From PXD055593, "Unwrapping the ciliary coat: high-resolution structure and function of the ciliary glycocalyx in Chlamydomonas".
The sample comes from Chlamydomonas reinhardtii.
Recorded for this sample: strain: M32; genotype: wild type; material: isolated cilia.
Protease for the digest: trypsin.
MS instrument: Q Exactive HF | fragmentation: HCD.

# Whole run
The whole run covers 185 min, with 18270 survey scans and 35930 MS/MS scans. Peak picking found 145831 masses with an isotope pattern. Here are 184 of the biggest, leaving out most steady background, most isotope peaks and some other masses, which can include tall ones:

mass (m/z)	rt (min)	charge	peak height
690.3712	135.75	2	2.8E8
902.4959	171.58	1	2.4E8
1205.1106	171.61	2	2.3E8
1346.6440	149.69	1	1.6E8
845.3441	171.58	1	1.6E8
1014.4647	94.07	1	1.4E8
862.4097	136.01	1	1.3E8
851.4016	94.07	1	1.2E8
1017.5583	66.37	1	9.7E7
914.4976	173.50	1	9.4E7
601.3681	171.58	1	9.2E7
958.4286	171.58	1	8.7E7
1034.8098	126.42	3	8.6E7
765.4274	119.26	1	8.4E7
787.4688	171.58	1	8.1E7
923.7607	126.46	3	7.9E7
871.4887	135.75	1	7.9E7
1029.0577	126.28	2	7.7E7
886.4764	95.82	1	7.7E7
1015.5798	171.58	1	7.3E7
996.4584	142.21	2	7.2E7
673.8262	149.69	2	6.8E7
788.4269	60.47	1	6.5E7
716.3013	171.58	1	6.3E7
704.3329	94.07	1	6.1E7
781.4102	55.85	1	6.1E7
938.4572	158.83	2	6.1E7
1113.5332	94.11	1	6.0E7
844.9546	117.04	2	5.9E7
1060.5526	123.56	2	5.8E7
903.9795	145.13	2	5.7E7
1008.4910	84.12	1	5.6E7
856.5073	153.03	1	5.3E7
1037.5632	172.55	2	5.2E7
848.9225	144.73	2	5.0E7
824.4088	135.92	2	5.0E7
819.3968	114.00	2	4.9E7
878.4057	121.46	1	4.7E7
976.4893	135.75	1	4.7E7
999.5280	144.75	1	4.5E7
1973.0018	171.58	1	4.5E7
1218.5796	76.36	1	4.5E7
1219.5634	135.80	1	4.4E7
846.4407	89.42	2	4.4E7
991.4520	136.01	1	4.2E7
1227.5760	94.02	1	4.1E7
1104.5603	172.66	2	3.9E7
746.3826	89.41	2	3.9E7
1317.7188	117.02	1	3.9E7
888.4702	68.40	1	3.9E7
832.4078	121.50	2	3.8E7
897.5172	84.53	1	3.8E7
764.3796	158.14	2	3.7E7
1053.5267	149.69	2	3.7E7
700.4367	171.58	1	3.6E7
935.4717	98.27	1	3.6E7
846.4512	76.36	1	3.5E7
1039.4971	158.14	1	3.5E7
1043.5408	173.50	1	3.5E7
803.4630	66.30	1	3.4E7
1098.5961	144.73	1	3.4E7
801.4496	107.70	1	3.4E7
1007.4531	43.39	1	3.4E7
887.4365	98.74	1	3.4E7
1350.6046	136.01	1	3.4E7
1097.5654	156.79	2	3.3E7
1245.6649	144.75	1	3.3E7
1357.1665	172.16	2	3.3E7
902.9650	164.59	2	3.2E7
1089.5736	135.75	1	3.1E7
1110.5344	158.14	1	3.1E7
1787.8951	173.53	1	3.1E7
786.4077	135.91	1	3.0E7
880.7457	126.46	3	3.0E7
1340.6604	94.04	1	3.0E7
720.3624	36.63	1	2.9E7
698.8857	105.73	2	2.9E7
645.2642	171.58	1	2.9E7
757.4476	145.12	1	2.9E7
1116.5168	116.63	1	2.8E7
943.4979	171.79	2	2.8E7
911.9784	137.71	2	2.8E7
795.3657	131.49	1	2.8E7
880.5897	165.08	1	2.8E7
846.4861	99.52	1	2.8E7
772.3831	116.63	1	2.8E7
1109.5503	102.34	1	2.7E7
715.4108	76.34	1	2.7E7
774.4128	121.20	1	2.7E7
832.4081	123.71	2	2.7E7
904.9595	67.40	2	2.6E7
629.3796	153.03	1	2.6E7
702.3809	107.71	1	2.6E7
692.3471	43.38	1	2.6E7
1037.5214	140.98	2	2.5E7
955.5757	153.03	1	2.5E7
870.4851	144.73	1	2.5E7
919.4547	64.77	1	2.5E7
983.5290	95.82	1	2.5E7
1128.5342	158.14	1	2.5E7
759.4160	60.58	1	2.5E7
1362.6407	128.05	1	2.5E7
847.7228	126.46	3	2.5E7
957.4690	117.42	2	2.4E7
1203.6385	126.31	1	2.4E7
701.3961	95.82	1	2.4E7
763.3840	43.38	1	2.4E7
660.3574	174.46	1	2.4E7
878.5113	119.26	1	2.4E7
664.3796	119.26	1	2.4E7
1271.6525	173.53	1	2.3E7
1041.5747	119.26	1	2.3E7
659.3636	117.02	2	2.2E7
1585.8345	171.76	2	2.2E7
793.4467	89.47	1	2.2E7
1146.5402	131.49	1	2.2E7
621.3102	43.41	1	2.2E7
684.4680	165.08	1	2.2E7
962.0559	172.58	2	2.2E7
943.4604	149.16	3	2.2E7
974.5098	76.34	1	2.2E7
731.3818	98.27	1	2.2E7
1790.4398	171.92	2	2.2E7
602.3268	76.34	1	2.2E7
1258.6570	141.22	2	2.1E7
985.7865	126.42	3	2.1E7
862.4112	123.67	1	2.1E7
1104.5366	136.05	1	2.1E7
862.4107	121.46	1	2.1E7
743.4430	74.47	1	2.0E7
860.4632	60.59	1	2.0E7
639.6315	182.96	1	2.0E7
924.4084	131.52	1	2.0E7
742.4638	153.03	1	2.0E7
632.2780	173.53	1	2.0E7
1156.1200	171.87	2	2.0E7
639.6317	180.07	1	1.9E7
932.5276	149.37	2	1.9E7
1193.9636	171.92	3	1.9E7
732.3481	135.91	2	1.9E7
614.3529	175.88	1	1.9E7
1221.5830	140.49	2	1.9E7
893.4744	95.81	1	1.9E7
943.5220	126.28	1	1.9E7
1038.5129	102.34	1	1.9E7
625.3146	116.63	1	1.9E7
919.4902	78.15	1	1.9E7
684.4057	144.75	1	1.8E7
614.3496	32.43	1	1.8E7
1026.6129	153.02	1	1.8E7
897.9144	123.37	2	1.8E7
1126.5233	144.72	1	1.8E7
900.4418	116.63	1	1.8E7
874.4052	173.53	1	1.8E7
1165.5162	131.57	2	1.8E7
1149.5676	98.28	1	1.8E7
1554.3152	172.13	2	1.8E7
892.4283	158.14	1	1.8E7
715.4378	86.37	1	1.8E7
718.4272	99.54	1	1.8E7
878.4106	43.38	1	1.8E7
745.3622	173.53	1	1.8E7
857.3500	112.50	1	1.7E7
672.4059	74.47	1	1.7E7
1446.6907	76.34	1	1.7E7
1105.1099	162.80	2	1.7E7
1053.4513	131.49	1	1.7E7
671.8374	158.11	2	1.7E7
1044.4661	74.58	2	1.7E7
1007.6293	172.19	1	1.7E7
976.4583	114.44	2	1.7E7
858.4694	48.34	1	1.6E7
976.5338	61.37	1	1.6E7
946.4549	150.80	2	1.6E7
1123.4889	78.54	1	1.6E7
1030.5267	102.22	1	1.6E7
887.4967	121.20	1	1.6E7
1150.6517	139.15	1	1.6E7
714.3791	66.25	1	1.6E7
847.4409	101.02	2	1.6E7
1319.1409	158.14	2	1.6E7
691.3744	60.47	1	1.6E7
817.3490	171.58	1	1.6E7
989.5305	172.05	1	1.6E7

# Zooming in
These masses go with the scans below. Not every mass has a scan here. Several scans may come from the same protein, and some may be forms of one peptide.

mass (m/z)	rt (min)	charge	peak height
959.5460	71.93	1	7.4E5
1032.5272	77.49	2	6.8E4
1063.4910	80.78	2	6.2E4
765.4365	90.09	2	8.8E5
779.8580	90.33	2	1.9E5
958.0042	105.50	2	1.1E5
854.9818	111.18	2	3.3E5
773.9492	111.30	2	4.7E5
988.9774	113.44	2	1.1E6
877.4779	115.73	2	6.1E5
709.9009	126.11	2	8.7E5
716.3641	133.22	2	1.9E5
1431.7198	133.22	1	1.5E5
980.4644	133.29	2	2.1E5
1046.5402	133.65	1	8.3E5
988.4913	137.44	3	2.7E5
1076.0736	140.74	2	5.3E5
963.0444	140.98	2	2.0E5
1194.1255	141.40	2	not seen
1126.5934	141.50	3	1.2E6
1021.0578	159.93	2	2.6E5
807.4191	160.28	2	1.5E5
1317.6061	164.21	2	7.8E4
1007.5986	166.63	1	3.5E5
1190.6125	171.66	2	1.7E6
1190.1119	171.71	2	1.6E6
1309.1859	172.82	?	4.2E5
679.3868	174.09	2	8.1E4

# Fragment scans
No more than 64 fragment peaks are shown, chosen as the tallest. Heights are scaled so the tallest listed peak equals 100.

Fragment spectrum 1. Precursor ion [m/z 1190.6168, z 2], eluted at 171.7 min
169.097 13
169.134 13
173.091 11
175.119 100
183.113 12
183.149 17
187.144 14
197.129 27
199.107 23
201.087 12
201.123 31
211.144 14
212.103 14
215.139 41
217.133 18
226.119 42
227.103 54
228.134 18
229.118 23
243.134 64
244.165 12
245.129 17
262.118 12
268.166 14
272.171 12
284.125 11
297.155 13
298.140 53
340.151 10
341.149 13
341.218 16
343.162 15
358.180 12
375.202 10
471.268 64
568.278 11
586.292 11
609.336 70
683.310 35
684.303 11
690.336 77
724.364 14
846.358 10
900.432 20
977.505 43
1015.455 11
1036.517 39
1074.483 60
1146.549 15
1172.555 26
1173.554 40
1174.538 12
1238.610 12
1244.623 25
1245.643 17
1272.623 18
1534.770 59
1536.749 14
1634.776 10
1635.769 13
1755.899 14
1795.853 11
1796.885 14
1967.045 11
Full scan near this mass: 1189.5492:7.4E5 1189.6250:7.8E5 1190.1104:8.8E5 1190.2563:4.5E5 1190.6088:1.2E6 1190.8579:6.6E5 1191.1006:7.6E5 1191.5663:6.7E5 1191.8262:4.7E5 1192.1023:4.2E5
Possible peptides:
  IEIDINFPQANFPGVDYGTLR with an M+1 precursor, good
  IEIDIN(+0.98)FPQANFPGVDYGTLR, speculative
From: Uncharacterized protein (CHLRE_01g025400v5, A0A2K3E6E5)
Fragment matches (top candidate):
175.119 → y1
609.336 → y5
243.134 → b2
1534.770 → y14
977.505 → y9
215.139 → a2
343.162 → internal DIN
724.364 → y6
297.155 → internal PQA
1238.610 → y11
375.202 → internal INF

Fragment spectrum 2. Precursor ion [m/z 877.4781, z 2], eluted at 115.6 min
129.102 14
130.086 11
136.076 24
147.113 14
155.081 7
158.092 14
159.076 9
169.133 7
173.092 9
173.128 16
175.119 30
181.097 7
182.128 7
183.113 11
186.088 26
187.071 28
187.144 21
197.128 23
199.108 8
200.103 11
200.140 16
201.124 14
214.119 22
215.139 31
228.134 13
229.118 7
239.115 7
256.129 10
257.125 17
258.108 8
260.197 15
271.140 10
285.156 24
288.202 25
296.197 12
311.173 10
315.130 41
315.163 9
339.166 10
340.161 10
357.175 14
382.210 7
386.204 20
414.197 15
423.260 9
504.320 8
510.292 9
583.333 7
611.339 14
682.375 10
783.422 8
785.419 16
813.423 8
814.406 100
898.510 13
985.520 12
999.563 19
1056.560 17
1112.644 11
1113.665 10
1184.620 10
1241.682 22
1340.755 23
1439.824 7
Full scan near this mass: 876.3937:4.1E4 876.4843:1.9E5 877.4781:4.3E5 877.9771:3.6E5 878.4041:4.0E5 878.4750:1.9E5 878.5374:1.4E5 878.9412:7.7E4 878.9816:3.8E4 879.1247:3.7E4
Possible peptides:
  GEQVVELTLTTHTLGR, firm
From: Uncharacterized protein (CHLRE_01g025400v5, A0A2K3E6E5)
Fragment matches:
315.130 → b3
175.119 → y1
187.071 → b2
1340.755 → y12
1241.682 → y11
386.204 → a4
999.563 → y9
785.419 → y7
414.197 → b4
158.092 → y1-NH3
357.175 → internal EQV
898.510 → y8
1112.644 → y10
339.166 → internal EQV-H2O
340.161 → internal TTH
159.076 → a2
583.333 → y5
1439.824 → y13
Likely interfering peptide: LTVNAAQATTTATSYLK, charge 2, m/z 877.47; its peaks: y1 147.113, b2 215.139, y2 260.197, y3 423.260, y4 510.292, y5 611.339, y6 682.375, y7 783.422, y9 985.520, y10 1056.560, y11 1184.620

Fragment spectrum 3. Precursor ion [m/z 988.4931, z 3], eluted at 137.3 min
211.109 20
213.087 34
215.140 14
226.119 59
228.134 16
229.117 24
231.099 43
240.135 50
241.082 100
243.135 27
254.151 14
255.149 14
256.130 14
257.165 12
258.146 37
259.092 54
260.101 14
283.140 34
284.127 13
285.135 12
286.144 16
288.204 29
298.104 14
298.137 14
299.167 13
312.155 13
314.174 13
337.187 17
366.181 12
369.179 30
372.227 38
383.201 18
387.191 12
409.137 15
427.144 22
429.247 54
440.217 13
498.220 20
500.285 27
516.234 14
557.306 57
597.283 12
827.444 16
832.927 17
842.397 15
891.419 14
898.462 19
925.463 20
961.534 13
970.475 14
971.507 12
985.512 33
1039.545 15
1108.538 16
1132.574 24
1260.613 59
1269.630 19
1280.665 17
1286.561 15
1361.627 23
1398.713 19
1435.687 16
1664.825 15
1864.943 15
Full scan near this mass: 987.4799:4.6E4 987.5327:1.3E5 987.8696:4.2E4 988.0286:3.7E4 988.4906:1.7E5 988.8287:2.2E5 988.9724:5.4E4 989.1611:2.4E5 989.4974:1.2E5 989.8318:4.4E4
Possible peptides:
  EEEGVGSLEAVAGAGPLGAHFSAGNVGAGPQK, good
From: Uncharacterized protein (CHLRE_01g025400v5, A0A2K3E6E5)
Fragment matches:
241.082 → b2-H2O
226.119 → internal AGP
557.306 → y6
259.092 → b2
429.247 → y4
231.099 → a2
372.227 → y3
258.146 → y2-NH3
283.140 → internal GPQ
985.512 → y11
500.285 → y5
1132.574 → y12
427.144 → b4-H2O
1269.630 → y13
898.462 → y10
832.927 → y18++
228.134 → internal VAG
827.444 → y9
1435.687 → b16-H2O
1664.825 → y18
314.174 → internal LEA
387.191 → internal GSLE

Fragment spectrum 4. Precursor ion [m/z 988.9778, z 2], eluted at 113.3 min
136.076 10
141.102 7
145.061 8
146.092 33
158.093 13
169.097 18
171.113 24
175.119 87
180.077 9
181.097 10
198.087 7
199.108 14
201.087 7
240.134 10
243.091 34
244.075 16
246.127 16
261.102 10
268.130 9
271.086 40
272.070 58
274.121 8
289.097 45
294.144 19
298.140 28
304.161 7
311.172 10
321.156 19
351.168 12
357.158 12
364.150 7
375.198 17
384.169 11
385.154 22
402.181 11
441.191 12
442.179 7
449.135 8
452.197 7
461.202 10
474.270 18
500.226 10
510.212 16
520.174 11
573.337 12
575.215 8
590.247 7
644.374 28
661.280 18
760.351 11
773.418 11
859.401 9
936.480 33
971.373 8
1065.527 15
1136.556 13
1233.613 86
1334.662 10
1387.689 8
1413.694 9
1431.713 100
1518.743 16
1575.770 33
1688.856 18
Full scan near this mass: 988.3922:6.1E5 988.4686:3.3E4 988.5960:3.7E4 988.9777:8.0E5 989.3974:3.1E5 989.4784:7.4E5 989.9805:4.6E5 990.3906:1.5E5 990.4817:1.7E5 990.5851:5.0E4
Possible peptides:
  QC(+57.02)LGSPTPAEYEAVVAER, firm
From: Flagellar associated protein 174 (CHLRE_02g105950v5, A8I439)
Fragment matches:
1431.713 → y13
175.119 → y1
1233.613 → y11
272.070 → b2-NH3
289.097 → b2
271.086 → b2-H2O
1575.770 → y15
936.480 → y8
644.374 → y6
298.140 → internal PAE
171.113 → internal LG
385.154 → b3-NH3
1688.856 → y16
661.280 → internal PAEYEA
169.097 → internal PA
474.270 → y4
375.198 → y3
246.127 → internal C(+57.02)L-CO
1518.743 → y14
1065.527 → y9
199.108 → internal PT
158.093 → y1-NH3
1136.556 → y10
441.191 → b4-H2O
573.337 → y5
773.418 → y7
402.181 → b3
384.169 → b3-H2O
461.202 → internal PAEY
1334.662 → y12
136.076 → imm Y
261.102 → a2
181.097 → internal PT-H2O
1413.694 → y13-H2O
145.061 → internal GS
274.121 → internal C(+57.02)L
141.102 → internal PA-CO
304.161 → y2
590.247 → internal PAEYE
201.087 → internal AE
442.179 → b4-NH3
364.150 → internal AEY

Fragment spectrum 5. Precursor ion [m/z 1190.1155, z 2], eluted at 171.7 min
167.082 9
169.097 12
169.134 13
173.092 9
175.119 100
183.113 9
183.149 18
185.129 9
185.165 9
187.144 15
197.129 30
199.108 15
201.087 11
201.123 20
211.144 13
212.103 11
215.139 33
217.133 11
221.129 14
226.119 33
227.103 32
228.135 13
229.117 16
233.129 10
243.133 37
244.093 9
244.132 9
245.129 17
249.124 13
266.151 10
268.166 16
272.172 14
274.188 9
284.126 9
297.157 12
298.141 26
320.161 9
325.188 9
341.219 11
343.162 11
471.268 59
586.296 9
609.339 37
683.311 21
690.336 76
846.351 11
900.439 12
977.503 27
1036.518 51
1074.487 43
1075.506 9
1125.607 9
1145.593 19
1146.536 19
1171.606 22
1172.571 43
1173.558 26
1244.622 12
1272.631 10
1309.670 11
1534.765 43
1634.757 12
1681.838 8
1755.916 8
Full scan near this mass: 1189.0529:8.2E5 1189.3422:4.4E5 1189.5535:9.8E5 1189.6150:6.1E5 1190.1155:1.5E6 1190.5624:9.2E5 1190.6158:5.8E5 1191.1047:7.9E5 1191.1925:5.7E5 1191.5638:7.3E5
Possible peptides:
  IEIDINFPQANFPGVDYGTLR, good
From: Uncharacterized protein (CHLRE_01g025400v5, A0A2K3E6E5)
Fragment matches:
175.119 → y1
1534.765 → y14
609.339 → y5
243.133 → b2
215.139 → a2
977.503 → y9
297.157 → internal PQA
343.162 → internal DIN
1309.670 → y12
1681.838 → y15

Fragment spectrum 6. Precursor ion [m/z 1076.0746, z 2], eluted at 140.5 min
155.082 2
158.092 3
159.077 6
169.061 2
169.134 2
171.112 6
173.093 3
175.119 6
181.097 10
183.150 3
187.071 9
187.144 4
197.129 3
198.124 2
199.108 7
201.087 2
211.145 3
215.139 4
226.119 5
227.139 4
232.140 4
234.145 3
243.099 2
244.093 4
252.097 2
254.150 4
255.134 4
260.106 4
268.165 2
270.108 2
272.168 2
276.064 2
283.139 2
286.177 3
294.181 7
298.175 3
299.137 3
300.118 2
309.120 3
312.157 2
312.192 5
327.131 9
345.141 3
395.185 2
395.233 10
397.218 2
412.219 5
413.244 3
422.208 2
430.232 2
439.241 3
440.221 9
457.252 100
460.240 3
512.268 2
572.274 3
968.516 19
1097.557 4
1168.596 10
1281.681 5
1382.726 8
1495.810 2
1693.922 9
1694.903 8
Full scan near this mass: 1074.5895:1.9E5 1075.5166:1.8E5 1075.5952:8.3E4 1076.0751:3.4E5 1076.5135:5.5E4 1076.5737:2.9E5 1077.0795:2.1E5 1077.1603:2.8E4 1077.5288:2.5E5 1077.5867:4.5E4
Possible peptides:
  GEGTLPTLTIAEPTVVDPQGR, firm
From: Uncharacterized protein (CHLRE_01g025400v5, A0A2K3E6E5)
Fragment matches:
457.252 → y4
968.516 → y9
1168.596 → y11
181.097 → internal PT-H2O
327.131 → b4-H2O
1693.922 → y16
187.071 → b2
1382.726 → y13
294.181 → internal TLP-H2O
199.108 → internal PT
171.112 → internal PT-CO
159.077 → a2
175.119 → y1
226.119 → internal PQ
312.192 → internal TLP
1281.681 → y12
215.139 → internal TL
244.093 → b3
1097.557 → y10
187.144 → internal TL-CO
232.140 → y2
211.145 → internal LP
345.141 → b4
286.177 → internal TIA
298.175 → internal PTV
572.274 → y5
197.129 → internal TL-H2O
173.093 → internal AE-CO
439.241 → y4-H2O
158.092 → y1-NH3
183.150 → internal LP-CO
312.157 → internal VDP
268.165 → internal TIA-H2O
1495.810 → y14
283.139 → internal PQG
512.268 → internal PTVVD
198.124 → internal PQ-CO
169.061 → b2-H2O
201.087 → internal AE

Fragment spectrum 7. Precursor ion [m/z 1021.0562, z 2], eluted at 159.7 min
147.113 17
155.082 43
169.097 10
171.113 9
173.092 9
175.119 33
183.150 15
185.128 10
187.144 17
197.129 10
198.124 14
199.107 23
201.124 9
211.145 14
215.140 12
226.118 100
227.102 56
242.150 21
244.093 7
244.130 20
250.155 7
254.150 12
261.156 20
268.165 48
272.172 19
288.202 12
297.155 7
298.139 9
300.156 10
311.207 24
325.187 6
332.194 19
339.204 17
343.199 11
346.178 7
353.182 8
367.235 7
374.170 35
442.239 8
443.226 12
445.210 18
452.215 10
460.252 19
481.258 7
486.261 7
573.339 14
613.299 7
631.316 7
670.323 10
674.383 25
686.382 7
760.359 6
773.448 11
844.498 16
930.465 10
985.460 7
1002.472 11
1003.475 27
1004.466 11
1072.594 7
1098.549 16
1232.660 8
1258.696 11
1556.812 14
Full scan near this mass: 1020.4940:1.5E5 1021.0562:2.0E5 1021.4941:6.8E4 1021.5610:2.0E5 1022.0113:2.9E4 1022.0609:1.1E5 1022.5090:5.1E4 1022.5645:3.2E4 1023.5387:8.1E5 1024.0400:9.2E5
Possible peptides:
  LPGAPEFASVEVAVTLQANK, firm
From: Uncharacterized protein (CHLRE_01g025400v5, A0A2K3E6E5)
Fragment matches:
226.118 → internal PGA
268.165 → b3
374.170 → internal PEF
674.383 → y6
311.207 → a4
261.156 → y2
244.130 → y2-NH3
332.194 → y3
460.252 → y4
445.210 → internal APEF
147.113 → y1
339.204 → b4
1098.549 → b11
844.498 → y8
183.150 → a2
573.339 → y5
211.145 → b2
443.226 → y4-NH3
343.199 → internal TLQ
773.448 → y7
1258.696 → y12
300.156 → internal EVA
452.215 → internal PGAPE
298.139 → internal APE
442.239 → y4-H2O
1072.594 → y10
250.155 → b3-H2O
325.187 → internal TLQ-H2O

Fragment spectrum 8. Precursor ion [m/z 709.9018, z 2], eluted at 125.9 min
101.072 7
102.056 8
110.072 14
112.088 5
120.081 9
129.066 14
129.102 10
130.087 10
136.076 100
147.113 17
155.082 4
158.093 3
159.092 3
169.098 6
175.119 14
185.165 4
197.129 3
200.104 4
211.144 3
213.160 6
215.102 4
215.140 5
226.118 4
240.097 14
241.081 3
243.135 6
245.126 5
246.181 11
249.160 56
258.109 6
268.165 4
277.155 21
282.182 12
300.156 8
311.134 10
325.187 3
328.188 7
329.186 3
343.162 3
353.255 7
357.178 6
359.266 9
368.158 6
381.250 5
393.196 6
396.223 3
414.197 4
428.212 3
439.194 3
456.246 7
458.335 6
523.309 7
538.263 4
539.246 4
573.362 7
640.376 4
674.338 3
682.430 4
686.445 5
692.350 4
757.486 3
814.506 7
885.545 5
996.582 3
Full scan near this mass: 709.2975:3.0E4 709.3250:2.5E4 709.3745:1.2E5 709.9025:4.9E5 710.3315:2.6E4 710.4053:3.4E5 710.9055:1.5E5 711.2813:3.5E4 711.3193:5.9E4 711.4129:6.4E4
Possible peptides:
  YLEQAGAIDVLVK, firm
From: Flagellar associated protein 174 (CHLRE_02g105950v5, A8I439)
Fragment matches:
136.076 → imm Y
249.160 → a2
277.155 → b2
147.113 → y1
240.097 → internal EQ-H2O
129.066 → internal AG
246.181 → y2
129.102 → y1-H2O
130.087 → y1-NH3
359.266 → y3
300.156 → internal AID
102.056 → imm E
328.188 → internal IDV
573.362 → y5
101.072 → imm Q
814.506 → y8
458.335 → y4
213.160 → internal VL
258.109 → internal EQ
243.135 → internal LE
357.178 → internal GAID
885.545 → y9
686.445 → y6
215.140 → internal LE-CO
215.102 → internal DV
185.165 → internal VL-CO
200.104 → internal QA
996.582 → y10-NH3
757.486 → y7

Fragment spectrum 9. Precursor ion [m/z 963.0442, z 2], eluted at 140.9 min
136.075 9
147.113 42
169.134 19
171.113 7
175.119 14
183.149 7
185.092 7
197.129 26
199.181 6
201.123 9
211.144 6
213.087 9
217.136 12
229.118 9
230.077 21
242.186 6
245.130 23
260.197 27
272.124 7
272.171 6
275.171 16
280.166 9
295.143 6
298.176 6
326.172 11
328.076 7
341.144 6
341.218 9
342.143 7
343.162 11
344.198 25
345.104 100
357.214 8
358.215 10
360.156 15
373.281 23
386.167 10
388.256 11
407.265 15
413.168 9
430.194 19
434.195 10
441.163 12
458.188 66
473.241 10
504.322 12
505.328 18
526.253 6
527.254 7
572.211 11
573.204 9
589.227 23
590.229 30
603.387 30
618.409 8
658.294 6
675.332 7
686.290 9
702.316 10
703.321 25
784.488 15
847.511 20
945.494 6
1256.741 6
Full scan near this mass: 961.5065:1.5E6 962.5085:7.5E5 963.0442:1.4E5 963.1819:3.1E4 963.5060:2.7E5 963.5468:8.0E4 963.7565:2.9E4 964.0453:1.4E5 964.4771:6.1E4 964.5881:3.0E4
Possible peptides:
  IKDNPTPVEFPISVIGAK, good
From: Uncharacterized protein (CHLRE_01g025400v5, A0A2K3E6E5)
Fragment matches:
147.113 → y1
275.171 → y3
784.488 → y8
388.256 → y4
201.123 → y2-NH3
357.214 → b3
242.186 → b2

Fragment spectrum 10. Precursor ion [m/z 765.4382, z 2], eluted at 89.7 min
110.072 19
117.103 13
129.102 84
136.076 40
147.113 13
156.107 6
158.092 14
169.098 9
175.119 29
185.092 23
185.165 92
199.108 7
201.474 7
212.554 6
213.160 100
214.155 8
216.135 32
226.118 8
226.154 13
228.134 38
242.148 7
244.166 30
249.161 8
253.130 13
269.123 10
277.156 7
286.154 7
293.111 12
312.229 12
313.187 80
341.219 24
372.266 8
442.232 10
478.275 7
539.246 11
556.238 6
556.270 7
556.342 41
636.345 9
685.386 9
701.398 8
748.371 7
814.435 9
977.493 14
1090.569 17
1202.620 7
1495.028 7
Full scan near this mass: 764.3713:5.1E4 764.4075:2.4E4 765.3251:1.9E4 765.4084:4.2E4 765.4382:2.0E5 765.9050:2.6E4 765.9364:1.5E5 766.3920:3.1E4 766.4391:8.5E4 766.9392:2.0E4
Possible peptides:
  VLVQLYEEPSKPK, firm
From: Flagellar associated protein 174 (CHLRE_02g105950v5, A8I439)
Fragment matches:
213.160 → b2
185.165 → a2
129.102 → y1-H2O
313.187 → internal PSK
556.342 → y5
136.076 → imm Y
228.134 → internal VQ
216.135 → internal SK
244.166 → y2
341.219 → internal LVQ
185.092 → internal PS
1090.569 → y9
977.493 → y8
226.154 → y2-H2O
147.113 → y1
312.229 → b3
293.111 → internal YE
442.232 → internal EPSK
685.386 → y6
814.435 → y7
249.161 → internal LY-CO
214.155 → internal QL-CO
372.266 → y3
242.148 → internal QL
277.156 → internal LY

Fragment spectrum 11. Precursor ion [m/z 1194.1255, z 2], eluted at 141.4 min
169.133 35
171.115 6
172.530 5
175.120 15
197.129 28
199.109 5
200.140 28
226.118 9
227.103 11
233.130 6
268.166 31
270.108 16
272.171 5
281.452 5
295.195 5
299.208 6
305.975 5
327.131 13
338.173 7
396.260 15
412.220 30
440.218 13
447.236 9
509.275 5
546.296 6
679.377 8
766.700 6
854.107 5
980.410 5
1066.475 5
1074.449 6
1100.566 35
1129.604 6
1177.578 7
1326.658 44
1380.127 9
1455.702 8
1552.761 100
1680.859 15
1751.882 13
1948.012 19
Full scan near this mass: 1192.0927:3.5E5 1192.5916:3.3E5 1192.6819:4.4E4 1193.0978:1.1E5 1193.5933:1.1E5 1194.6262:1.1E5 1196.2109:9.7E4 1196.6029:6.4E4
Possible peptides:
  GPDGLPVAKPEPEPQVTEVAGSGR, firm
From: Uncharacterized protein (CHLRE_01g025400v5, A0A2K3E6E5)
Fragment matches:
1552.761 → y15
1326.658 → y13
169.133 → internal PV-CO
1100.566 → y11
268.166 → internal GLP
412.220 → a5
200.140 → internal AK
197.129 → internal PV
1948.012 → y19
270.108 → b3
396.260 → internal PVAK
1680.859 → y16
175.120 → y1
1751.882 → y17
327.131 → b4
440.218 → b5
227.103 → internal PE
226.118 → internal PQ
447.236 → y5
1455.702 → y14
171.115 → internal GL
299.208 → internal VAK
546.296 → y6
199.109 → internal PE-CO

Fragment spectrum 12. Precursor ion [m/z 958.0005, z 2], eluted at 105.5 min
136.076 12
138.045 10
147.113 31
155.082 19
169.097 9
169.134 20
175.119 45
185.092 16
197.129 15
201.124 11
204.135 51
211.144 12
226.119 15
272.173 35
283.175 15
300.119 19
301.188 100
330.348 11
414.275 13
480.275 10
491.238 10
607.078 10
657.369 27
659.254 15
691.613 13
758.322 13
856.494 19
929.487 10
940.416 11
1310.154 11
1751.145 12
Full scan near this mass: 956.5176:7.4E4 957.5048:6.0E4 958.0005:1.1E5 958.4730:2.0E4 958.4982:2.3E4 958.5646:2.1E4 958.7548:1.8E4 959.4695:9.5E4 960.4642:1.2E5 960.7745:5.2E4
Possible peptides:
  VPSDTEEPKEFQILPGK with an M+1 precursor, good
From: Uncharacterized protein (CHLRE_01g025400v5, A0A2K3E6E5)
Fragment matches:
301.188 → y3
204.135 → y2
147.113 → y1
169.134 → a2
300.119 → internal PSD
197.129 → b2
659.254 → internal PSDTEE
283.175 → y3-H2O
414.275 → y4
758.322 → b7

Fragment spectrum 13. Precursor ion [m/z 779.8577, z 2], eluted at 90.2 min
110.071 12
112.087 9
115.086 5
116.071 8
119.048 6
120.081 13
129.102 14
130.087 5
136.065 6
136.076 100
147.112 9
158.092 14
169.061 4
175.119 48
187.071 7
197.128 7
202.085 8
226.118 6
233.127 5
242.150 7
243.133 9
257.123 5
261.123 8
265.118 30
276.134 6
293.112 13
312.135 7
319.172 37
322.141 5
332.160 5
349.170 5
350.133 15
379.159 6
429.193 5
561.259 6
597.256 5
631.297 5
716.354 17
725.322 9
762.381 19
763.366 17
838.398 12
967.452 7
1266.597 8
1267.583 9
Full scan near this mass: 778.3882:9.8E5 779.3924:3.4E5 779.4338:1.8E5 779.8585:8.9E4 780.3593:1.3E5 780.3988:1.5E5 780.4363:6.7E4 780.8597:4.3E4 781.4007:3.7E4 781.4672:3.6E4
Possible peptides:
  YEGELEIQYDSGR, firm
From: Uncharacterized protein (CHLRE_01g025400v5, A0A2K3E6E5)
Fragment matches:
136.076 → imm Y
175.119 → y1
319.172 → y3
265.118 → a2
350.133 → b3
158.092 → y1-NH3
293.112 → b2
838.398 → y7
243.133 → internal EL
725.322 → y6
112.087 → imm R-NH3
1266.597 → y11
187.071 → internal EG
242.150 → internal IQ
967.452 → y8
322.141 → a3
597.256 → y5
169.061 → internal EG-H2O

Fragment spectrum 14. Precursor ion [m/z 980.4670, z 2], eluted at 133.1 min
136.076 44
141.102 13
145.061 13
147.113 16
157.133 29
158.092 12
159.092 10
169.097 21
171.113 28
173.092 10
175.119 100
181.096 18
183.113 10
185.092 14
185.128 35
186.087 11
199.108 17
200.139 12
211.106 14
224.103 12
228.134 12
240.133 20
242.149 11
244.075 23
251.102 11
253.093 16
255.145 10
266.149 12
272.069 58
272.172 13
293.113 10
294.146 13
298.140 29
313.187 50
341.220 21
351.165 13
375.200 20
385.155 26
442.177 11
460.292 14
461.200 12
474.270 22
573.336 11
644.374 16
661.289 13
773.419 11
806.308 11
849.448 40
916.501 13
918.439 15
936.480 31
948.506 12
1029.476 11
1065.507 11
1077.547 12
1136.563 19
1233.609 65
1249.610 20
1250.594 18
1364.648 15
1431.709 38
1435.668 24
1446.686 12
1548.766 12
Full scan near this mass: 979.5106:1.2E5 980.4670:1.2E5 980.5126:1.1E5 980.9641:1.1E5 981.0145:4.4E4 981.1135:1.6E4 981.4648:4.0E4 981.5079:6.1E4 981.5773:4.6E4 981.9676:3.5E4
Against scan 4, this peptide measures about 17.02 Da lighter. The peaks in common include that scan's y4, y5, y6, y7, y8, y10, y11 and y13. Shifted by that mass: that scan's b2 to 272.069, b3 to 385.155.
Possible peptides:
  (-17.03)-QC(+57.02)LGSPTPAEYEAVVAER, firm
From: Flagellar associated protein 174 (CHLRE_02g105950v5, A8I439)
Fragment matches:
175.119 → y1
1233.609 → y11
272.069 → b2
136.076 → imm Y
1431.709 → y13
936.480 → y8
298.140 → internal PAE
385.155 → b3
244.075 → a2
474.270 → y4
341.220 → internal AVVA
375.200 → y3
1136.563 → y10
644.374 → y6
461.200 → internal PAEY
158.092 → y1-NH3
773.419 → y7
442.177 → b4
573.336 → y5

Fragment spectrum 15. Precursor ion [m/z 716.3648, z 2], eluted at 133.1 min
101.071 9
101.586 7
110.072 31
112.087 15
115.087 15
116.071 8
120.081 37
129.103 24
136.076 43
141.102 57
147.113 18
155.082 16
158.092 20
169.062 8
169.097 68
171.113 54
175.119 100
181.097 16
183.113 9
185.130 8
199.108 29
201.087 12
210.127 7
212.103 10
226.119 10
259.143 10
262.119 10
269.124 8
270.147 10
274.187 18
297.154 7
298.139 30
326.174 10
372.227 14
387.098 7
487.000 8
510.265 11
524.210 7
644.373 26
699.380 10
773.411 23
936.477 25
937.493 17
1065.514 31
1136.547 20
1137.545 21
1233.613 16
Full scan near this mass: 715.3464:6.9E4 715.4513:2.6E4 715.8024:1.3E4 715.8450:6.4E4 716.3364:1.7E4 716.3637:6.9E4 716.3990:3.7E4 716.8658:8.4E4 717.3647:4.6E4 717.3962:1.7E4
Relative to scan 4, the neutral mass is about 545.23 Da lighter. Shared peaks include that scan's y1, y6, y7, y8, y9, y10 and y11.
Possible peptides:
  PTPAEYEAVVAER, firm
From: Flagellar associated protein 174 (CHLRE_02g105950v5, A8I439)
Fragment matches:
175.119 → y1
169.097 → internal PA
141.102 → internal PA-CO
171.113 → a2
136.076 → imm Y
1065.514 → y9
298.139 → internal PAE
199.108 → b2
644.373 → y6
936.477 → y8
773.411 → y7
1137.545 → y10 iso1
158.092 → y1-NH3
1136.547 → y10
1233.613 → y11
181.097 → b2-H2O
112.087 → imm R-NH3
201.087 → internal AE
270.147 → internal TPA

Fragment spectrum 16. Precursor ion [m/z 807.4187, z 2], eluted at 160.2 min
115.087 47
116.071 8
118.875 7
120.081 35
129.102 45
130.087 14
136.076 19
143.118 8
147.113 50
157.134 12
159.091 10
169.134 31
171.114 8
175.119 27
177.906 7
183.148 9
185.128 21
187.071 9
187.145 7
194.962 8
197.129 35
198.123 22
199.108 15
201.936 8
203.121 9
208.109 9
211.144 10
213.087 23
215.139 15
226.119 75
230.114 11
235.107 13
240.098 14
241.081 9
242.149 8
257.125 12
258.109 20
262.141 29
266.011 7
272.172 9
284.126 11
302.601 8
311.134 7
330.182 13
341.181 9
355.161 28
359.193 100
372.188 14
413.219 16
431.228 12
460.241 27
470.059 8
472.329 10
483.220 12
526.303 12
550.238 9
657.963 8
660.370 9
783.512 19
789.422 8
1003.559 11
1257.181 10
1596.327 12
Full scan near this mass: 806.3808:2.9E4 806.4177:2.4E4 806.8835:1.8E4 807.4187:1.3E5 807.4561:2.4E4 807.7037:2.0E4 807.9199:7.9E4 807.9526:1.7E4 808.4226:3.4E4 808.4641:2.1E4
Possible peptides:
  PQEQQPVFSITPDK, firm
From: Uncharacterized protein (CHLRE_01g025400v5, A0A2K3E6E5)
Fragment matches:
359.193 → y3
226.119 → b2
147.113 → y1
129.102 → y1-H2O
120.081 → imm F
262.141 → y2
355.161 → b3
460.241 → y4
198.123 → a2
130.087 → y1-NH3
431.228 → internal PVFS
483.220 → b4
341.181 → y3-H2O
208.109 → b2-H2O
789.422 → y7-H2O

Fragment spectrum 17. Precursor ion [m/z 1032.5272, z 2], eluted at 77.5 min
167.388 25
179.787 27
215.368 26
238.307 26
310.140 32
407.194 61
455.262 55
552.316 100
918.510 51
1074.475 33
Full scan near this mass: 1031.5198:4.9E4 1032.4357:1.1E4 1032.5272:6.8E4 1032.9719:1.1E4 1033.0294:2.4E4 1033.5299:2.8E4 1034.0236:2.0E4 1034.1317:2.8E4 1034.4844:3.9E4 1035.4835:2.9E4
Possible peptides:
  LNDGTPPPDPAAPPATPPPNK, tentative
From: Uncharacterized protein (CHLRE_01g025400v5, A0A2K3E6E5), if the peptide is right
Fragment matches:
552.316 → y5
407.194 → internal PPPD
455.262 → y4
918.510 → y9
310.140 → internal PPD

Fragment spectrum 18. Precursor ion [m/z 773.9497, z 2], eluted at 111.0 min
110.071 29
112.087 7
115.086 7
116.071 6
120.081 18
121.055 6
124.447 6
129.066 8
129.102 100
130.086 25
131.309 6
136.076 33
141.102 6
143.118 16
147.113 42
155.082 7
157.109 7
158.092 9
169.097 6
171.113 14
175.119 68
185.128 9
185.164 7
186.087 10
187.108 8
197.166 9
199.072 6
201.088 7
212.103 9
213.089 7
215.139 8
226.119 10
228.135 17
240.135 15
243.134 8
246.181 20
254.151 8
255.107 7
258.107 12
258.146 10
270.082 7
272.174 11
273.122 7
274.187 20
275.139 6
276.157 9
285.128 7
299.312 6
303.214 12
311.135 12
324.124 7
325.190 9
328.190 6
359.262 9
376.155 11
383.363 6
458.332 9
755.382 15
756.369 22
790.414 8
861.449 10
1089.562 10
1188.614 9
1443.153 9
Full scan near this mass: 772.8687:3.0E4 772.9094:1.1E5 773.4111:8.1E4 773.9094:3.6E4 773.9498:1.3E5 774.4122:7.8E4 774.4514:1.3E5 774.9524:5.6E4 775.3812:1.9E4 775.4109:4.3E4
Relative to scan 8, this peptide measures about 128.10 Da heavier. The peaks in common include scan 8's y1, y2, y3 and y4.
Possible peptides:
  KYLEQAGAIDVLVK, good
From: Flagellar associated protein 174 (CHLRE_02g105950v5, A8I439)
Fragment matches:
129.102 → y1-H2O
147.113 → y1
136.076 → imm Y
130.086 → y1-NH3
246.181 → y2
861.449 → b8
1089.562 → b10
359.262 → y3
1188.614 → b11
458.332 → y4
790.414 → b7
275.139 → b2-NH3

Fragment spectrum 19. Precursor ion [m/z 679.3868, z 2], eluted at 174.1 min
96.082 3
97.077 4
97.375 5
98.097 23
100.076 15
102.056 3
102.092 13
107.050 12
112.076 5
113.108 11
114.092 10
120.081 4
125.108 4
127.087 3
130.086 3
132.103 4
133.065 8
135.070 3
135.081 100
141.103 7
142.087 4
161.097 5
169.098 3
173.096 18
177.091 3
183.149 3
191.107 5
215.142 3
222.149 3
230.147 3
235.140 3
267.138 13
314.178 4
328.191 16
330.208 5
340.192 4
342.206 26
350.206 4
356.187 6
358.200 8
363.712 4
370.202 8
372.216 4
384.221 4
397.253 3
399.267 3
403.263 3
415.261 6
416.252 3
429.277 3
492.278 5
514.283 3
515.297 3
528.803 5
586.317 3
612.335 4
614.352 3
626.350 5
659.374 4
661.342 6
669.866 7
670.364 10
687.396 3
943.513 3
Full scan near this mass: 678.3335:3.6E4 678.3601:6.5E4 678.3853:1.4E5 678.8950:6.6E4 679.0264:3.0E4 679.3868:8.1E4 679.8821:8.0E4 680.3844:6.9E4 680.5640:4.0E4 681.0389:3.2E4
Possible peptides: no confident match

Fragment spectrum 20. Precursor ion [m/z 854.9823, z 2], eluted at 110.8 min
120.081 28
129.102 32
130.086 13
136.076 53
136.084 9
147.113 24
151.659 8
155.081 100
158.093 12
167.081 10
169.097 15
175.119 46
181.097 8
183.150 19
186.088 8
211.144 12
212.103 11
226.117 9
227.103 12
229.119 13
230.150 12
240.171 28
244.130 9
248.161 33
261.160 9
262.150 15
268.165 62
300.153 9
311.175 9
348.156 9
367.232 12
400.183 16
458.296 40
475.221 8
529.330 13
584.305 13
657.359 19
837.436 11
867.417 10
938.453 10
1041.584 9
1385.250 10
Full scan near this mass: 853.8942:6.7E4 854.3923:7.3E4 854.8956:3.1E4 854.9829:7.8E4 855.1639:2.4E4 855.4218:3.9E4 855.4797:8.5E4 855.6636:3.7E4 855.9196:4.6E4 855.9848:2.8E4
Possible peptides:
  PGIVEATPSSGAIAPLTK, good
From: Uncharacterized protein (CHLRE_01g025400v5, A0A2K3E6E5)
Fragment matches:
155.081 → b2
268.165 → b3
458.296 → y4
248.161 → y2
129.102 → y1-H2O
240.171 → a3
147.113 → y1
183.150 → internal PL-CO
400.183 → internal PSSGA
169.097 → internal AP
229.119 → internal VE
529.330 → y5
130.086 → y1-NH3
211.144 → internal PL
367.232 → b4
230.150 → y2-H2O
1041.584 → y11
300.153 → internal VEA

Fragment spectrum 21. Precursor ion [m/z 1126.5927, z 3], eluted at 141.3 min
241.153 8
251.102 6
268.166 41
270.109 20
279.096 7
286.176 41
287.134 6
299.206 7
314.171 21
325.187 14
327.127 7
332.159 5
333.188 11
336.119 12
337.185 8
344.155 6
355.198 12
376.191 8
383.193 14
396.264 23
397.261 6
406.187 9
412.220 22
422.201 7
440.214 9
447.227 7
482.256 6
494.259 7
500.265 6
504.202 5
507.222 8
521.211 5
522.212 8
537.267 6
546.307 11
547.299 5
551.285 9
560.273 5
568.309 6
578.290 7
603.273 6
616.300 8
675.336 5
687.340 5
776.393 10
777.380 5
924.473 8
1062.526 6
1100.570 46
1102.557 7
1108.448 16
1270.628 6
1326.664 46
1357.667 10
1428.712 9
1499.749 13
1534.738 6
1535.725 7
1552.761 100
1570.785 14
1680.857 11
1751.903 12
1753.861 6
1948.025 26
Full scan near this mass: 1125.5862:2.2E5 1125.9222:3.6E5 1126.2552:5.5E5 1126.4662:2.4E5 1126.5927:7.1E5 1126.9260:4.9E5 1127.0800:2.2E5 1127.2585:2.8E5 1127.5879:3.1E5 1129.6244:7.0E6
Possible peptides:
  SVVVDYGLGVGPDGLPVAKPEPEPQVTEVAGSGR with an M+2 precursor, good
From: Uncharacterized protein (CHLRE_01g025400v5, A0A2K3E6E5)
Fragment matches:
1552.761 → y15
1326.664 → y13
1100.570 → y11
286.176 → b3
268.166 → b3-H2O
1948.025 → y19
314.171 → internal VVD
270.109 → internal GPD
325.187 → internal PQV
383.193 → internal PDGL
1751.903 → y17
355.198 → internal KPE
336.119 → internal DYG
1680.857 → y16
546.307 → y6
776.393 → y8
551.285 → internal PEPQV
1428.712 → b15
337.185 → internal KPE-H2O
376.191 → y4
1535.725 → y15-NH3
447.227 → y5
299.206 → internal VAK
279.096 → internal DY
327.127 → internal GPDG
1534.738 → y15-H2O
251.102 → internal DY-CO
500.265 → b5
482.256 → b5-H2O
675.336 → y7

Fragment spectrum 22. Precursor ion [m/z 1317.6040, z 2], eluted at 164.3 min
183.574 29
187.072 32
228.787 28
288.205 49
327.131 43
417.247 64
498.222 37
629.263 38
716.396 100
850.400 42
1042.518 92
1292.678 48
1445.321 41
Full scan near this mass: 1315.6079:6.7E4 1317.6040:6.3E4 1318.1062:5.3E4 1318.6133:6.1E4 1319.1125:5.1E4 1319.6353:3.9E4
Possible peptides:
  TGEGYQEDVTFDHLPNDALDELR, tentative
From: Uncharacterized protein (CHLRE_01g025400v5, A0A2K3E6E5), if the peptide is right
Fragment matches:
716.396 → y6
1042.518 → y9
417.247 → y3
288.205 → y2
1292.678 → y11
327.131 → b4-H2O
187.072 → internal GE

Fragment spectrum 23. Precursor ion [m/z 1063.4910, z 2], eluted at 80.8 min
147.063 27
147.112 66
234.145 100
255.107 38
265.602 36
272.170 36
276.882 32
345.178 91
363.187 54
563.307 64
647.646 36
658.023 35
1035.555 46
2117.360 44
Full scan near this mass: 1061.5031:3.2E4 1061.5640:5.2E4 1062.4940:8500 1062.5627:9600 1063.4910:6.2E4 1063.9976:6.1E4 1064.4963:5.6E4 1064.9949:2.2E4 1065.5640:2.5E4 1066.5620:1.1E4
Possible peptides:
  LEGGGATGSM(+15.99)GPQGEAFTVESK, tentative
From: Uncharacterized protein (CHLRE_01g025400v5, A0A2K3E6E5), if the peptide is right
Fragment matches:
234.145 → y2
345.178 → y3-H2O
147.112 → y1
563.307 → y5
363.187 → y3

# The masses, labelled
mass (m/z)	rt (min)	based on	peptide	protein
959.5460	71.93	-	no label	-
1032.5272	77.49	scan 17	LNDGTPPPDPAAPPATPPPNK (uncertain)	Uncharacterized protein (A0A2K3E6E5), if the peptide is right
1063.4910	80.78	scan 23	LEGGGATGSM(+15.99)GPQGEAFTVESK (uncertain)	Uncharacterized protein (A0A2K3E6E5), if the peptide is right
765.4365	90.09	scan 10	VLVQLYEEPSKPK	Flagellar associated protein 174 (A8I439)
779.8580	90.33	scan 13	YEGELEIQYDSGR	Uncharacterized protein (A0A2K3E6E5)
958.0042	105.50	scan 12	VPSDTEEPKEFQILPGK with an M+1 precursor	Uncharacterized protein (A0A2K3E6E5)
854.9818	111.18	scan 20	PGIVEATPSSGAIAPLTK	Uncharacterized protein (A0A2K3E6E5)
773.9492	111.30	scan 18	KYLEQAGAIDVLVK	Flagellar associated protein 174 (A8I439)
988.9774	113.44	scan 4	QC(+57.02)LGSPTPAEYEAVVAER	Flagellar associated protein 174 (A8I439)
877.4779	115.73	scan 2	GEQVVELTLTTHTLGR	Uncharacterized protein (A0A2K3E6E5)
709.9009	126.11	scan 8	YLEQAGAIDVLVK	Flagellar associated protein 174 (A8I439)
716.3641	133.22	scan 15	PTPAEYEAVVAER	Flagellar associated protein 174 (A8I439)
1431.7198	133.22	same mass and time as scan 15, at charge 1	PTPAEYEAVVAER	Flagellar associated protein 174 (A8I439)
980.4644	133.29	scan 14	(-17.03)-QC(+57.02)LGSPTPAEYEAVVAER	Flagellar associated protein 174 (A8I439)
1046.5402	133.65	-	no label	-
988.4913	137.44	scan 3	EEEGVGSLEAVAGAGPLGAHFSAGNVGAGPQK	Uncharacterized protein (A0A2K3E6E5)
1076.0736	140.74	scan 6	GEGTLPTLTIAEPTVVDPQGR	Uncharacterized protein (A0A2K3E6E5)
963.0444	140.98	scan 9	IKDNPTPVEFPISVIGAK	Uncharacterized protein (A0A2K3E6E5)
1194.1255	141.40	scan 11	GPDGLPVAKPEPEPQVTEVAGSGR	Uncharacterized protein (A0A2K3E6E5)
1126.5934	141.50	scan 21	SVVVDYGLGVGPDGLPVAKPEPEPQVTEVAGSGR with an M+2 precursor	Uncharacterized protein (A0A2K3E6E5)
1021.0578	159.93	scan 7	LPGAPEFASVEVAVTLQANK	Uncharacterized protein (A0A2K3E6E5)
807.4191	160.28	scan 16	PQEQQPVFSITPDK	Uncharacterized protein (A0A2K3E6E5)
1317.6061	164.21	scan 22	TGEGYQEDVTFDHLPNDALDELR (uncertain)	Uncharacterized protein (A0A2K3E6E5), if the peptide is right
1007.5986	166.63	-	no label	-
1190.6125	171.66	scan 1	IEIDINFPQANFPGVDYGTLR with an M+1 precursor	Uncharacterized protein (A0A2K3E6E5)
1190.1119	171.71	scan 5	IEIDINFPQANFPGVDYGTLR	Uncharacterized protein (A0A2K3E6E5)
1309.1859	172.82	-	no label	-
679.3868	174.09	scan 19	no label	-

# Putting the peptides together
- Scans 1, 2, 3, 5, 6, 7, 9, 11, 12, 13, 16, 20 and 21: 12 peptides of Uncharacterized protein (CHLRE_01g025400v5, A0A2K3E6E5). These scans cover residues 264-276, 608-624, 738-753, 960-973, 1306-1323, 1698-1717, 1982-2013, 2737-2754, 2887-2907, 3335-3355 and 3575-3608 of its 4929 residues. Scans 17, 22 and 23 may belong here too.
- Scans 4, 8, 10, 14, 15 and 18: 5 peptides of Flagellar associated protein 174 (CHLRE_02g105950v5, A8I439). These scans cover residues 11-37 and 45-62 of its 93 residues.